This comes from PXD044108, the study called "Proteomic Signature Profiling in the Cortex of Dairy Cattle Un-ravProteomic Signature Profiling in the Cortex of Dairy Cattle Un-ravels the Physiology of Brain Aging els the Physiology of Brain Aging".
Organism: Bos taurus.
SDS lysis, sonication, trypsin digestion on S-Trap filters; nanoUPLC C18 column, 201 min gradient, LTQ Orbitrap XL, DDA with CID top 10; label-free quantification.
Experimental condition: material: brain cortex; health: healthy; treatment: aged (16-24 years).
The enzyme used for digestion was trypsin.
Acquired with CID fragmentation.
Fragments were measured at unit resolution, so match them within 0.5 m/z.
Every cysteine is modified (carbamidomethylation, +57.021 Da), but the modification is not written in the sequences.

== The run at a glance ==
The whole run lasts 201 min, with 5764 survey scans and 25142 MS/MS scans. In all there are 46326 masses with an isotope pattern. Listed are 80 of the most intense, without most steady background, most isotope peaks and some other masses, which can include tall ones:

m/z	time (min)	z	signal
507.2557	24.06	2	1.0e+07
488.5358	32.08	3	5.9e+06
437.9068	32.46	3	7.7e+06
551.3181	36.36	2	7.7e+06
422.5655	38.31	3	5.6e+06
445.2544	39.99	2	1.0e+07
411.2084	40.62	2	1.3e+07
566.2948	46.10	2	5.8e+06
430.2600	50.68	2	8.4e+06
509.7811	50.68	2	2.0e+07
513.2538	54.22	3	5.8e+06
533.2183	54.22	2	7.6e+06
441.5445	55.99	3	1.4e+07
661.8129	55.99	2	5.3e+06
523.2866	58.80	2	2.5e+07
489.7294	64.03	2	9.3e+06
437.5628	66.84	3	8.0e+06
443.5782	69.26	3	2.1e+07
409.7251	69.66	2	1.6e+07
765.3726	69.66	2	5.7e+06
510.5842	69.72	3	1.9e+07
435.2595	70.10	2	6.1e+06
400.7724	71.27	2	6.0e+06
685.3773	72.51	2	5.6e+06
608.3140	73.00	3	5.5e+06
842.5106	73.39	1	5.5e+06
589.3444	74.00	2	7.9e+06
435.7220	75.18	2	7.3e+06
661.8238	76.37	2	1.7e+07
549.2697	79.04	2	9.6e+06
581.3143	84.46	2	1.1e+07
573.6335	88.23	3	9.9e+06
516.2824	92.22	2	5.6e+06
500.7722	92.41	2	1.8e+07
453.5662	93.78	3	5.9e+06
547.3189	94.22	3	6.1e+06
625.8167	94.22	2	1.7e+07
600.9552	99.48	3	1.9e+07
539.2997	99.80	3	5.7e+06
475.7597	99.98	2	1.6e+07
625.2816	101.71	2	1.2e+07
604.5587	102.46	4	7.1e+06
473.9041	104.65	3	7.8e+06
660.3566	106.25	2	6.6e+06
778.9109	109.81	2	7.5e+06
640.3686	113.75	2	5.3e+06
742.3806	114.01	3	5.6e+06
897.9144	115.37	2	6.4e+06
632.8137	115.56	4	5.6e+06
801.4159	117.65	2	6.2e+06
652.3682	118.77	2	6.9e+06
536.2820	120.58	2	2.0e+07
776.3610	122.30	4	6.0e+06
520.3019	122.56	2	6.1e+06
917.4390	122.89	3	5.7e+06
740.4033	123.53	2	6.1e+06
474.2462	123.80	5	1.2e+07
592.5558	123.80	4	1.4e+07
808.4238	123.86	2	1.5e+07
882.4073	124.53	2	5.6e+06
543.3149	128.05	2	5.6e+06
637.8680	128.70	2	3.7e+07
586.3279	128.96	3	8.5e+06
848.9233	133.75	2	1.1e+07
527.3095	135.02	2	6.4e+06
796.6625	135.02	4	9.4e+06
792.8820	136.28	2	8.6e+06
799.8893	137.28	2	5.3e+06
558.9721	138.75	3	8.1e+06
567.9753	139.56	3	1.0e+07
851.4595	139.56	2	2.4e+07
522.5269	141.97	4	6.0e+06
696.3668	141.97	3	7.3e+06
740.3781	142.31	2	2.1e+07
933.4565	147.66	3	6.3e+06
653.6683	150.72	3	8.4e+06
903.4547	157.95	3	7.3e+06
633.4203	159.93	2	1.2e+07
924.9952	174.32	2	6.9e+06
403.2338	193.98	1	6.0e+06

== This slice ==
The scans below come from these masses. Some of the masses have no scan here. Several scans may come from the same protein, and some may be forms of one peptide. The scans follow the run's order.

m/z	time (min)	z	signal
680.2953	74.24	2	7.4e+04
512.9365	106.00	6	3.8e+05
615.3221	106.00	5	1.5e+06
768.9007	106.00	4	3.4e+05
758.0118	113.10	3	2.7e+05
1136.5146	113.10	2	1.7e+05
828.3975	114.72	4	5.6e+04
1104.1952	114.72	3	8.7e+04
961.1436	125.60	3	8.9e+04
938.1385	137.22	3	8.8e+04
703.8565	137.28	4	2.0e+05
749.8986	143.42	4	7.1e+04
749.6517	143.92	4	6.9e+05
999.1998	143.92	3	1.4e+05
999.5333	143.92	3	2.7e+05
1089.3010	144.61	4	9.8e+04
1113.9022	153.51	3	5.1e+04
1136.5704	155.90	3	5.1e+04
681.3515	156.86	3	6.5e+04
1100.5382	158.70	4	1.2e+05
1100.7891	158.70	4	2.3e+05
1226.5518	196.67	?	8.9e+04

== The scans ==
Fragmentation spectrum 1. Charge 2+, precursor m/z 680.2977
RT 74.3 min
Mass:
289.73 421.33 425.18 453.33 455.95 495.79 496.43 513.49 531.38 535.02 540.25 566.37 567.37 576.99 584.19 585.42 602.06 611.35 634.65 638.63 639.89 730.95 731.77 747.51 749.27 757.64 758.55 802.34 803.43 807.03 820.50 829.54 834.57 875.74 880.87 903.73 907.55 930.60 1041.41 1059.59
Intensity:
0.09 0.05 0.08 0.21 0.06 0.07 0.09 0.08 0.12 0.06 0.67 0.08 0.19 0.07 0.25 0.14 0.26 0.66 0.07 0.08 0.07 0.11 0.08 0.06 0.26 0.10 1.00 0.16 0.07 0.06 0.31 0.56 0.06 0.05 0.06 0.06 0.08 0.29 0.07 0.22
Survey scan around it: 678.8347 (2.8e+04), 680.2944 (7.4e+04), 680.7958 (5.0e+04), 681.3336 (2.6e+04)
Likeliest peptide: DGQETAFASYDR
How sure: very high
Annotation: 453.33 y3; 513.49 b5-H2O; 531.38 b5; 540.25 y4; 611.35 y5; 749.27 b7; 758.55 y6; 802.34 b8-H2O; 820.50 b8; 829.54 y7; 907.55 b9; 930.60 y8; 1059.59 y9

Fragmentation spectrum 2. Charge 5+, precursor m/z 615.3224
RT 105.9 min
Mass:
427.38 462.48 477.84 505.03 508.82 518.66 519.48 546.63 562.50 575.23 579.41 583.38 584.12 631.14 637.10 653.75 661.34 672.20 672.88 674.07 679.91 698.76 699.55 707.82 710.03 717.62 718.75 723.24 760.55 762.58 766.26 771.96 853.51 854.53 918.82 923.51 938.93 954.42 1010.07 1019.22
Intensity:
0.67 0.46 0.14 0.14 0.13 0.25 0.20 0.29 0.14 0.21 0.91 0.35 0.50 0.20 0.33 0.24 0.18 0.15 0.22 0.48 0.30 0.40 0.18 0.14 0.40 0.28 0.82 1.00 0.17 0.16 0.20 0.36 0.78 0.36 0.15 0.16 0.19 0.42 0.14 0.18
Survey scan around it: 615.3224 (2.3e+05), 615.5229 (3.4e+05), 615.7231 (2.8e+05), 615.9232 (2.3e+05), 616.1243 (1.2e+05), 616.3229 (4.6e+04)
Likeliest peptide: ALSDHHVYLEGTLLKPNMVTPGHACAIK
How sure: very high
Annotation: 427.38 y8++; 462.48 b8++; 477.84 y9++; 508.82 y14+++; 546.63 y15+++; 562.50 y5; 583.38 b10++; 584.12 y16+++; 661.34 b6; 679.91 y19+++; 717.62 y20+++; 760.55 b7; 762.58 y14++; 771.96 y21+++; 853.51 y8; 854.53 y8 iso1; 923.51 b8; 954.42 y9; 1019.22 y19++

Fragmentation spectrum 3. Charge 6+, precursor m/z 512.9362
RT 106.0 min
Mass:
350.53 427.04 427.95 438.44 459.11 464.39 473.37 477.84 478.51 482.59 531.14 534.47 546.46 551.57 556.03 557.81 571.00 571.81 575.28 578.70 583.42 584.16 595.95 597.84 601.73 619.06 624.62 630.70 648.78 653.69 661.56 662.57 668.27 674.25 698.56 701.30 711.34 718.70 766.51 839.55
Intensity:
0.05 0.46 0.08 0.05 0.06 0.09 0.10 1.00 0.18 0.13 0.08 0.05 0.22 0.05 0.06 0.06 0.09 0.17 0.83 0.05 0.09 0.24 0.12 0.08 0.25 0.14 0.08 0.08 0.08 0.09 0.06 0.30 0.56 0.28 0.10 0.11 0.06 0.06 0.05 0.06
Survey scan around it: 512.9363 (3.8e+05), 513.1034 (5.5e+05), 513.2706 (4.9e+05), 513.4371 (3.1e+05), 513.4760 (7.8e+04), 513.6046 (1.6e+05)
The same neutral mass as scan 2, in a different charge state and at about the same time. Recurring here: that scan's b10++, y8++, y9++ and y15+++.
Likeliest peptide: ALSDHHVYLEGTLLKPNMVTPGHACAIK
How sure: high
Annotation: 427.04 y8++; 477.84 y9++; 546.46 y15+++; 583.42 b10++; 662.57 b12++; 698.56 y13++; 839.55 b15++

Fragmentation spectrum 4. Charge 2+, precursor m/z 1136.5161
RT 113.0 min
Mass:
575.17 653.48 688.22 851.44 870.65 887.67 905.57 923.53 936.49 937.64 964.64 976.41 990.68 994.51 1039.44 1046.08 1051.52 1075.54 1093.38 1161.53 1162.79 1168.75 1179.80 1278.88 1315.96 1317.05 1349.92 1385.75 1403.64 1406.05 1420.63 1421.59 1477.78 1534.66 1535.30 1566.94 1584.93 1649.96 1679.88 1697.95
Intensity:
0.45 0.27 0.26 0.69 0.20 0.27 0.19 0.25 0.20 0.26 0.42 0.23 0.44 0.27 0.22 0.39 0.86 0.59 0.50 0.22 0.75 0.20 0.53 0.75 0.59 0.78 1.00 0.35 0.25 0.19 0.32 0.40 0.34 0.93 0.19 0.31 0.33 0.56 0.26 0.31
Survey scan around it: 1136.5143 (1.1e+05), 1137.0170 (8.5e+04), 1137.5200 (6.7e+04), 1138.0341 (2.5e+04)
Likeliest peptide: YEGSGEDGGAAVQSLYIANHAY
How sure: very high
Annotation: 575.17 y5; 688.22 y6; 851.44 y7; 905.57 b10-H2O; 923.53 b10; 964.64 y8; 976.41 b11-H2O; 990.68 y20++; 994.51 b11; 1046.08 b21++ or y21-H2O++; 1051.52 y9; 1075.54 b12-H2O; 1093.38 b12; 1161.53 y10-H2O; 1179.80 y10; 1278.88 y11; 1349.92 y12; 1403.64 b15-H2O; 1420.63 y13; 1421.59 b15; 1477.78 y14; 1534.66 y15; 1584.93 b16; 1649.96 y16; 1679.88 b17-H2O; 1697.95 b17

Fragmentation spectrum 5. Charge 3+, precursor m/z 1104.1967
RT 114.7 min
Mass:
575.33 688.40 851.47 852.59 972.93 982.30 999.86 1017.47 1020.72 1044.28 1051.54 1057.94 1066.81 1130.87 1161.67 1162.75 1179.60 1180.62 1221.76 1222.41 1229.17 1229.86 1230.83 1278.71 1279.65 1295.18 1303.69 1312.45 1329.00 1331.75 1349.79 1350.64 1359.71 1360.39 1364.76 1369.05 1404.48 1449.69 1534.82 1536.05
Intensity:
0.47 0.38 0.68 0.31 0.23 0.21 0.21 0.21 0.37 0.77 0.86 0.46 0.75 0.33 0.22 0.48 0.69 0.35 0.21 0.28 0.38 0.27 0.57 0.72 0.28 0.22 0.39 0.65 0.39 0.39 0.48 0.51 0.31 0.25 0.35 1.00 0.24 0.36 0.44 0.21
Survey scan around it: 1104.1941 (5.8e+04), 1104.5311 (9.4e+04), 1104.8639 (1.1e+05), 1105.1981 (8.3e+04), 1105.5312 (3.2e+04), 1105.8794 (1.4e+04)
Compared with scan 4, the neutral mass is about 1038.55 Da heavier. Shared peaks include scan 4's y5, y6, y7, y9, y10, y11, y12 and y15.
Likeliest peptide: AEVNGLAAQGKYEGSGEDGGAAVQSLYIANHAY
How sure: high
Annotation: 575.33 y5; 688.40 y6; 851.47 y7; 852.59 y7 iso1; 972.93 b21-H2O++ or b21-NH3++; 1044.28 b32+++; 1051.54 y9; 1066.81 b23++; 1130.87 b24++; 1161.67 y10-H2O; 1179.60 y10; 1180.62 y10 iso1; 1221.76 b26-H2O++; 1229.17 y24++; 1230.83 b26++; 1278.71 y11; 1279.65 y11 iso1; 1312.45 b27++; 1329.00 y26++; 1331.75 b13; 1349.79 y12; 1369.05 b28++; 1404.48 b29++; 1449.69 y29++; 1534.82 y15

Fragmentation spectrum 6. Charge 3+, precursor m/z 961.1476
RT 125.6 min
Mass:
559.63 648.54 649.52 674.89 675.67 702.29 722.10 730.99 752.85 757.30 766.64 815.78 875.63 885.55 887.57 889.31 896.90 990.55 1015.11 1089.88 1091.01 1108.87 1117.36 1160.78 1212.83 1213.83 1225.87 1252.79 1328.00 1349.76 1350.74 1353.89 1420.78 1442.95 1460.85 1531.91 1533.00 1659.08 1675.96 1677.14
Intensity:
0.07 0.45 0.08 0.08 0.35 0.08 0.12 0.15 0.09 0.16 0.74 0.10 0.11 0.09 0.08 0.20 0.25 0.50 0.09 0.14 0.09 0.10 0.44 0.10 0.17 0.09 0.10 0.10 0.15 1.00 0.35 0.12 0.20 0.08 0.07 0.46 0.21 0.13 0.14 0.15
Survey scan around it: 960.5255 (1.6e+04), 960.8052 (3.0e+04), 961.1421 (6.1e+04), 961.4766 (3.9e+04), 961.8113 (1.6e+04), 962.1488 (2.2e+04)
Likeliest peptide: ILKDHLFEESTFAPYVDNISEEQR as its M+1 isotope
How sure: high
Annotation: 648.54 y5; 649.52 y5 iso1; 675.67 y11++; 722.10 b12-H2O++; 730.99 b12++; 766.64 b13++; 875.63 y7; 887.57 b15-H2O++; 896.90 b15++; 990.55 y8; 1089.88 y9; 1091.01 y9 iso1; 1117.36 b19++; 1160.78 b20++; 1212.83 b10; 1213.83 b10 iso1; 1252.79 y10; 1328.00 y22++; 1349.76 y11; 1350.74 y11 iso1; 1353.89 b23++; 1420.78 y12; 1442.95 b12-H2O; 1460.85 b12; 1531.91 b13; 1533.00 b13 iso1

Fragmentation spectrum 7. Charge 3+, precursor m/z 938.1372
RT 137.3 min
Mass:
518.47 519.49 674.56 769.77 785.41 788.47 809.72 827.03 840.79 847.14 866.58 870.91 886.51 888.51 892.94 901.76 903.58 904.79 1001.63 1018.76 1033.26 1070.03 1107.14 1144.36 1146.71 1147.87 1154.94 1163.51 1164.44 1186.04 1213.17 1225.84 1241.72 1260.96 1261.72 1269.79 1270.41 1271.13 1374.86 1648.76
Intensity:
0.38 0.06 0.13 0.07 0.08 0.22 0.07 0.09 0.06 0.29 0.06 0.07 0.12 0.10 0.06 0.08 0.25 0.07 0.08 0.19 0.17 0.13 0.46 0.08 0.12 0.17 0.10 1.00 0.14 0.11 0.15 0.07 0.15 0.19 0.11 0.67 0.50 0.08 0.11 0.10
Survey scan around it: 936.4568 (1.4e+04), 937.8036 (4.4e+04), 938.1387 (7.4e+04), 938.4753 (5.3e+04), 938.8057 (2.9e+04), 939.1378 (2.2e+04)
Likeliest peptide: CIGGVIFFHETLYQ(deam)KDDNGVPFVR
How sure: high
Annotation: 518.47 y4; 519.49 y4 iso1; 674.56 y6; 769.77 b13++; 788.47 y7; 827.03 y14++; 866.58 a8; 886.51 y8-NH3; 903.58 y8; 1001.63 y9-NH3; 1018.76 y9; 1070.03 b18++; 1107.14 y18++; 1146.71 y10; 1154.94 y19-H2O++; 1163.51 y19++; 1213.17 y20++; 1241.72 y21++; 1269.79 y22++ or b22++; 1374.86 b12

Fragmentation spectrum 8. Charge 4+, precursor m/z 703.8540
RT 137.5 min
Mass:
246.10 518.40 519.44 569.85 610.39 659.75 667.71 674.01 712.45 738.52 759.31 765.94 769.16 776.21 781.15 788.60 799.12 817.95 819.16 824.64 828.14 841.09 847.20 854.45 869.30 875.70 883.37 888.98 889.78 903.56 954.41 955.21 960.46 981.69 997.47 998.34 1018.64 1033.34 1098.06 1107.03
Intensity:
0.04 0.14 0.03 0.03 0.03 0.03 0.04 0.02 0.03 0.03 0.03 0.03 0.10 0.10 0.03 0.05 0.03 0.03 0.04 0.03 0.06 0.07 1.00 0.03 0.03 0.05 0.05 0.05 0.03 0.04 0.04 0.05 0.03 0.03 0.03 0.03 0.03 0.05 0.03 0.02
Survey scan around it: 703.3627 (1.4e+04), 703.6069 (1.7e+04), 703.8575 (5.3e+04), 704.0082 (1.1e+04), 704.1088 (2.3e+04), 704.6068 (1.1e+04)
Likeliest peptide: CIGGVIFFHETLYQKDDNGVPFVR as its M+1 isotope
How sure: low
Runners-up: CIGGVIFFHETLYQ(deam)KDDNGVPFVR (very low); CIGGVIFFHETLYQKDDN(deam)GVPFVR (very low)
Annotation (best match): 246.10 a2; 518.40 y4; 519.44 y4 iso1; 769.16 b13++; 776.21 y13++; 788.60 y7; 847.20 y22+++ or b22+++; 903.56 y8; 955.21 b16++; 1018.64 y9; 1033.34 y17++

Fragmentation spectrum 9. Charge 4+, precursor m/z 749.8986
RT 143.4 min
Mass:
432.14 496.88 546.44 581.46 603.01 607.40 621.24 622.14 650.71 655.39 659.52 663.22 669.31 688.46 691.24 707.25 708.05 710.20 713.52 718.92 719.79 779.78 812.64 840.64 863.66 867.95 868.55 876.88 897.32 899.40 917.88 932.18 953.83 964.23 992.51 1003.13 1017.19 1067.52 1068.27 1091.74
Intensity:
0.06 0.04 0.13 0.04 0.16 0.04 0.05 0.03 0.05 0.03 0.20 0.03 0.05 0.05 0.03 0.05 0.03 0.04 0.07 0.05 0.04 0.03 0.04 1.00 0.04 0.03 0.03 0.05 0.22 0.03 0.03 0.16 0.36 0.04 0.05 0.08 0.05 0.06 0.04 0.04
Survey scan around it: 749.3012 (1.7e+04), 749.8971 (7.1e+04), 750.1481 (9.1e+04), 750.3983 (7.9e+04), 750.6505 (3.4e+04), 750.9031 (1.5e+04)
Likeliest peptide: HIADLAGNAEVILPVPAFNVIN(deam)GGSHAGNK
How sure: low
Runners-up: HIADLAGNAEVILPVPAFNVINGGSHAGN(deam)K (very low); HIADLAGNAEVILPVPAFN(deam)VINGGSHAGNK (very low)
Positional isomers that this scan does not fully resolve.
Annotation (best match): 546.44 b11++; 603.01 b12++; 659.52 b13++; 840.64 y17++; 863.66 b9; 897.32 y18++; 953.83 y19++; 992.51 b10; 1003.13 y20++; 1091.74 b11

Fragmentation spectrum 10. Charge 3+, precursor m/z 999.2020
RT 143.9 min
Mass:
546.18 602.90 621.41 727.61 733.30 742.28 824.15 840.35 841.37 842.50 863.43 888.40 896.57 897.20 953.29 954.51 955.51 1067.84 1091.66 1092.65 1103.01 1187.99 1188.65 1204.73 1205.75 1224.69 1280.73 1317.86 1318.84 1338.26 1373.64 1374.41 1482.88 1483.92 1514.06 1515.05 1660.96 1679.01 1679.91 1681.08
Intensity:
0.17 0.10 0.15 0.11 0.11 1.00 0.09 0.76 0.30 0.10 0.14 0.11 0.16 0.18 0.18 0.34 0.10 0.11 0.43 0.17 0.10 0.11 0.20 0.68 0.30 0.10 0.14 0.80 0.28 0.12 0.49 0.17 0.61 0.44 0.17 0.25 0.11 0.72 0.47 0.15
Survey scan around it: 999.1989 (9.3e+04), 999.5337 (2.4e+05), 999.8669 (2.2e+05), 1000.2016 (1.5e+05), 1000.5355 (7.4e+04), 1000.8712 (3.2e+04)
Likeliest peptide: HIADLAGNAEVILPVPAFNVINGGSHAGNK
How sure: high
Annotation: 602.90 b12++; 621.41 b6; 727.61 y8; 742.28 y15++; 840.35 y17++; 863.43 b9; 896.57 y18++; 953.29 y19++; 954.51 y10; 955.51 y10 iso1; 1091.66 b11; 1092.65 b11 iso1; 1103.01 y22++; 1204.73 b12; 1205.75 b12 iso1; 1317.86 b13; 1318.84 b13 iso1; 1373.64 y28++; 1482.88 y15; 1483.92 y15 iso1; 1514.06 b15; 1660.96 y17-H2O; 1679.01 y17; 1679.91 y17 iso1

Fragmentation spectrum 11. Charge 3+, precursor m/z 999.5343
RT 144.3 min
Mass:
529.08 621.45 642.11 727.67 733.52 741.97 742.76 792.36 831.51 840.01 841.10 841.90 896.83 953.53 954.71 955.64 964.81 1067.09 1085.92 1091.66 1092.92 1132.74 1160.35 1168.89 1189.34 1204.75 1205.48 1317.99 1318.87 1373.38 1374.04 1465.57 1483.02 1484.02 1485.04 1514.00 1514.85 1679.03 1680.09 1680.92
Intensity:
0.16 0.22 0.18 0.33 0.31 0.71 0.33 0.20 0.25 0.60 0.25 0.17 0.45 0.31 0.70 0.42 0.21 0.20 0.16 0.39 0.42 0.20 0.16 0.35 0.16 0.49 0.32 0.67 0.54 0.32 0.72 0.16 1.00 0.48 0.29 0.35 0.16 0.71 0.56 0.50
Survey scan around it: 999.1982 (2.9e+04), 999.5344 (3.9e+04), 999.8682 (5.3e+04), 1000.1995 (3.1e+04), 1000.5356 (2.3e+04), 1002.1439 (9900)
Likeliest peptide: HIADLAGNAEVILPVPAFNVINGGSHAGNK as its M+1 isotope
How sure: low
Runners-up: HIADLAGNAEVILPVPAFNVIN(deam)GGSHAGNK (very low)
Annotation (best match): 621.45 b6; 727.67 y8; 741.97 y15++; 840.01 y17++; 896.83 y18++; 954.71 y10; 955.64 y10 iso1; 1067.09 y21++; 1091.66 b11; 1204.75 b12; 1317.99 b13; 1318.87 b13 iso1; 1373.38 y28++; 1483.02 y15; 1484.02 y15 iso1; 1514.00 b15; 1514.85 b15 iso1; 1679.03 y17; 1680.09 y17 iso1

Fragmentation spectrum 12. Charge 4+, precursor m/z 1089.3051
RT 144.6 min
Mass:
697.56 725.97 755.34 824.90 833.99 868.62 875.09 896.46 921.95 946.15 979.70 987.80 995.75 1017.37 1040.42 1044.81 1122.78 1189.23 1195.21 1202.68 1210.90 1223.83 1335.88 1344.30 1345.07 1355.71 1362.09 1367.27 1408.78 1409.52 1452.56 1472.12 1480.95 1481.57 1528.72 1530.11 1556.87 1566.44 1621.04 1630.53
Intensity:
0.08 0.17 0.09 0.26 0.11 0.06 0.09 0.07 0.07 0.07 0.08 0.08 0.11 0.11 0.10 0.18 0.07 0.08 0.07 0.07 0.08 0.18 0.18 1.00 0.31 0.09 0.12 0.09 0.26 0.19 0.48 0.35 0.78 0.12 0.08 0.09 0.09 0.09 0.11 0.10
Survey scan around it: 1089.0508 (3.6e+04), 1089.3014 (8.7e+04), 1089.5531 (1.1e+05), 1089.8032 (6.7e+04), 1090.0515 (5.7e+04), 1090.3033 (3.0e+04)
Likeliest peptide: AAEPDKNPTAVEGLGSEPDNLVITWKPLNGFESNGPGLQYK as its M+1 isotope
How sure: high
Annotation: 697.56 b14++; 725.97 b15++; 833.99 b17++; 875.09 y16++; 987.80 y27+++; 995.75 b10; 1223.83 b12; 1344.30 y24++; 1367.27 b26++; 1408.78 y25++; 1452.56 y26++; 1472.12 y27-H2O++ or b28++; 1480.95 y27++; 1528.72 y28-H2O++; 1621.04 y15; 1630.53 y30++

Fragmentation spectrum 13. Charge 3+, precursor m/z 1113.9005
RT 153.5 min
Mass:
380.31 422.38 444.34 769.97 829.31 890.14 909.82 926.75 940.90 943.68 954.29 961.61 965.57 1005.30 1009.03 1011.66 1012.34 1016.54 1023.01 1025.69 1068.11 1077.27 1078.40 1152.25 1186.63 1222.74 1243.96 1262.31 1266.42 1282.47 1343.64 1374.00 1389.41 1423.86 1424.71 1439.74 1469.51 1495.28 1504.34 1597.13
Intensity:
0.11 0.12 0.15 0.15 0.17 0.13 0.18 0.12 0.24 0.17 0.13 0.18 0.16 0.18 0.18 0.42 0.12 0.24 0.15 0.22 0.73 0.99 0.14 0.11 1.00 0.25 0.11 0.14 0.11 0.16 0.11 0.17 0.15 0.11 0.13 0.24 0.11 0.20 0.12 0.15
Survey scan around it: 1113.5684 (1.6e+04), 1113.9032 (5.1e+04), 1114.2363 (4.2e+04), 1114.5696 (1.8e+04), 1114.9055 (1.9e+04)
Likeliest peptide: ICTLVHTAMDNPADLTATNITPTEALLQWK as its M+1 isotope
How sure: low
Runners-up: ICTLVHTAMDNPADLTATN(deam)ITPTEALLQWK (very low); ICTLVHTAMDN(deam)PADLTATNITPTEALLQWK (very low)
Either deamidation, or the instrument picked a heavier isotope.
Annotation (best match): 444.34 y7++ or y3-NH3; 1011.66 b19-H2O++; 1068.11 b20-H2O++; 1077.27 b20++; 1186.63 y10; 1424.71 b13; 1439.74 b27++; 1597.13 b29++

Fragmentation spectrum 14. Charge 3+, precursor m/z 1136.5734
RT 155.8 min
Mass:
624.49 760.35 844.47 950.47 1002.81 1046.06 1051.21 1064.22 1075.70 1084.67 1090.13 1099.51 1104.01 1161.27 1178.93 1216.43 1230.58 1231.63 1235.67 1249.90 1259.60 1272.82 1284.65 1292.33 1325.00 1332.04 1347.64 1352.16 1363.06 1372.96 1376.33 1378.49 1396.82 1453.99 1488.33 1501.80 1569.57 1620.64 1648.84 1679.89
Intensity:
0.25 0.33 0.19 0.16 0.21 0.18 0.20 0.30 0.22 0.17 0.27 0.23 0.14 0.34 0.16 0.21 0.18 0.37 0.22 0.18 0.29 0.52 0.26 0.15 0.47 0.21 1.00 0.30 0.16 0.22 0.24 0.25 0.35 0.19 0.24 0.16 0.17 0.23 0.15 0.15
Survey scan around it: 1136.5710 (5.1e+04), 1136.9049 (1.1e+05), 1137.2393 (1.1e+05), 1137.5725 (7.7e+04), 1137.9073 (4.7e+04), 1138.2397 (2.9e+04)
Likeliest peptide: ATLTDLVPGTEYGIGISAIMNSQQ(deam)SVPATMNAR
How sure: very low
Runners-up: ATLTDLVPGTEYGIGISAIMN(deam)SQQSVPATMNAR (very low); ATLTDLVPGTEYGIGISAIMNSQ(deam)QSVPATMNAR (very low)
Positional isomers that this scan does not fully resolve.
Annotation (best match): 760.35 y7; 1002.81 b20++; 1075.70 y10; 1231.63 b24++; 1325.00 b26++; 1347.64 y26++; 1396.82 y27++; 1453.99 y28++; 1648.84 y15

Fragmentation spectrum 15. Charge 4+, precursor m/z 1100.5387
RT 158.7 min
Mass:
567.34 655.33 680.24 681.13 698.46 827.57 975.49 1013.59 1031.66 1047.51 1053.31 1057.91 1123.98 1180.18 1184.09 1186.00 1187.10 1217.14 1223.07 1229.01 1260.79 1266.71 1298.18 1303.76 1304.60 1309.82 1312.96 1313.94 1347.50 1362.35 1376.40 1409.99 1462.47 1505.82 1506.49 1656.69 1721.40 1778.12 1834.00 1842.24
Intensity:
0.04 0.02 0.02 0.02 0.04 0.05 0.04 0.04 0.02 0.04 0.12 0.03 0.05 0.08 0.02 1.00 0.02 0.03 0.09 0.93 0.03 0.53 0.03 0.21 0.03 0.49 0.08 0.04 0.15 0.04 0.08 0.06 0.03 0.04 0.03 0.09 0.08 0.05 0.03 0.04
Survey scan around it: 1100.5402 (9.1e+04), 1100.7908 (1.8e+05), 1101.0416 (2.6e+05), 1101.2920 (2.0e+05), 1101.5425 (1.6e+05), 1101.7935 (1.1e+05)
Likeliest peptide: TATSLELEWDNSEAEVQEYKVEYSTLAGEQYHELLVPK
How sure: high
Annotation: 975.49 y25+++; 1013.59 b9-H2O; 1031.66 b9; 1047.51 y27+++; 1184.09 y20++; 1186.00 y30+++; 1223.07 y31-NH3+++ or y31-H2O+++; 1229.01 y31+++; 1266.71 y32+++; 1303.76 y22-H2O++ or y33-NH3+++; 1347.50 b12; 1362.35 y23++; 1409.99 y36+++; 1462.47 y25++; 1778.12 y30++

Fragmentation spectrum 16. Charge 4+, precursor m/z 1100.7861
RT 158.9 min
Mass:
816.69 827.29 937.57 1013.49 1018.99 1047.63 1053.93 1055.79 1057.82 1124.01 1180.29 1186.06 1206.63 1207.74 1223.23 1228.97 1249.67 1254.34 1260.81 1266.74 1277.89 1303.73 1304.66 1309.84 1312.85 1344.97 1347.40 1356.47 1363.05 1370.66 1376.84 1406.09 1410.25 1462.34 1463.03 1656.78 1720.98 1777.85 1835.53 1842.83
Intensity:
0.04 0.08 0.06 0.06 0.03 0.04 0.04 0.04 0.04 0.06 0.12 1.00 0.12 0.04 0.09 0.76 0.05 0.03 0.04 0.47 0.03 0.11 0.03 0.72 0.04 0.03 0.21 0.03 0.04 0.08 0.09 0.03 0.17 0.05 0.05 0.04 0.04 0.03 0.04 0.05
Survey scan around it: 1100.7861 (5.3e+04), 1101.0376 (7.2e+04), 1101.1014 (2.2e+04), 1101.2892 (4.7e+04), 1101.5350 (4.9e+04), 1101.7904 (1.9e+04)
Likeliest peptide: TATSLELEWDNSEAEVQEYKVEYSTLAGEQYHELLVPK as its M+1 isotope
How sure: low
Annotation: 1186.06 y30+++; 1228.97 y31+++; 1260.81 b11; 1266.74 y32+++; 1303.73 y22-H2O++ or y33-H2O+++; 1347.40 y34+++ or b35-H2O+++; 1462.34 y25++; 1777.85 y30++

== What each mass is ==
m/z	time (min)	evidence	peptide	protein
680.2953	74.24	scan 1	DGQETAFASYDR	TNR
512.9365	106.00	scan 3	ALSDHHVYLEGTLLKPNMVTPGHACAIK	ALDOC
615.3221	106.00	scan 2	ALSDHHVYLEGTLLKPNMVTPGHACAIK	ALDOC
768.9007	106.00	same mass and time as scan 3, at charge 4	ALSDHHVYLEGTLLKPNMVTPGHACAIK	ALDOC
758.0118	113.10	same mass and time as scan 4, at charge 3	YEGSGEDGGAAVQSLYIANHAY	ALDOC
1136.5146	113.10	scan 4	YEGSGEDGGAAVQSLYIANHAY	ALDOC
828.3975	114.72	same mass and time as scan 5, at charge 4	AEVNGLAAQGKYEGSGEDGGAAVQSLYIANHAY	ALDOC
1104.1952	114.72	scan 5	AEVNGLAAQGKYEGSGEDGGAAVQSLYIANHAY	ALDOC
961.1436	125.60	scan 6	ILKDHLFEESTFAPYVDNISEEQR as its M+1 isotope	RTN1
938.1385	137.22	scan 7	CIGGVIFFHETLYQ(deam)KDDNGVPFVR	ALDOC
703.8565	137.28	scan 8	CIGGVIFFHETLYQKDDNGVPFVR as its M+1 isotope (modification uncertain)	ALDOC
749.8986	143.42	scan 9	HIADLAGNAEVILPVPAFNVIN(deam)GGSHAGNK (only a guess)	ENO1, if the peptide is right
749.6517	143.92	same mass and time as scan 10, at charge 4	HIADLAGNAEVILPVPAFNVINGGSHAGNK	ENO1
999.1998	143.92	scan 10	HIADLAGNAEVILPVPAFNVINGGSHAGNK	ENO1
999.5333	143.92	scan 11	HIADLAGNAEVILPVPAFNVINGGSHAGNK as its M+1 isotope (uncertain)	ENO1, if the peptide is right
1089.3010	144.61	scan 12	AAEPDKNPTAVEGLGSEPDNLVITWKPLNGFESNGPGLQYK as its M+1 isotope	-
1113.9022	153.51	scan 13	ICTLVHTAMDNPADLTATNITPTEALLQWK as its M+1 isotope (only a guess)	TNR, if the peptide is right
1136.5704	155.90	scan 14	ATLTDLVPGTEYGIGISAIMNSQQ(deam)SVPATMNAR (only a guess)	TNR, if the peptide is right
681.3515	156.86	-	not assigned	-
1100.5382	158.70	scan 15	TATSLELEWDNSEAEVQEYKVEYSTLAGEQYHELLVPK	TNR
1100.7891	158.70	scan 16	TATSLELEWDNSEAEVQEYKVEYSTLAGEQYHELLVPK as its M+1 isotope (only a guess)	TNR, if the peptide is right
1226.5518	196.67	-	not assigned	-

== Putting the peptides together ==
- Scans 1 and 15: 2 peptides of Tenascin-R (TNR, E1BKN2). These scans cover residues 606-643 and 1232-1243 of its 1358 residues. Scans 13, 14 and 16 may belong here too.
- Scans 2, 3, 4, 5, 7 and 8: 4 peptides of Fructose-bisphosphate aldolase (ALDOC, A0A3S5ZPB0). These scans cover residues 219-242, 362-389 and 478-510 of its 510 residues.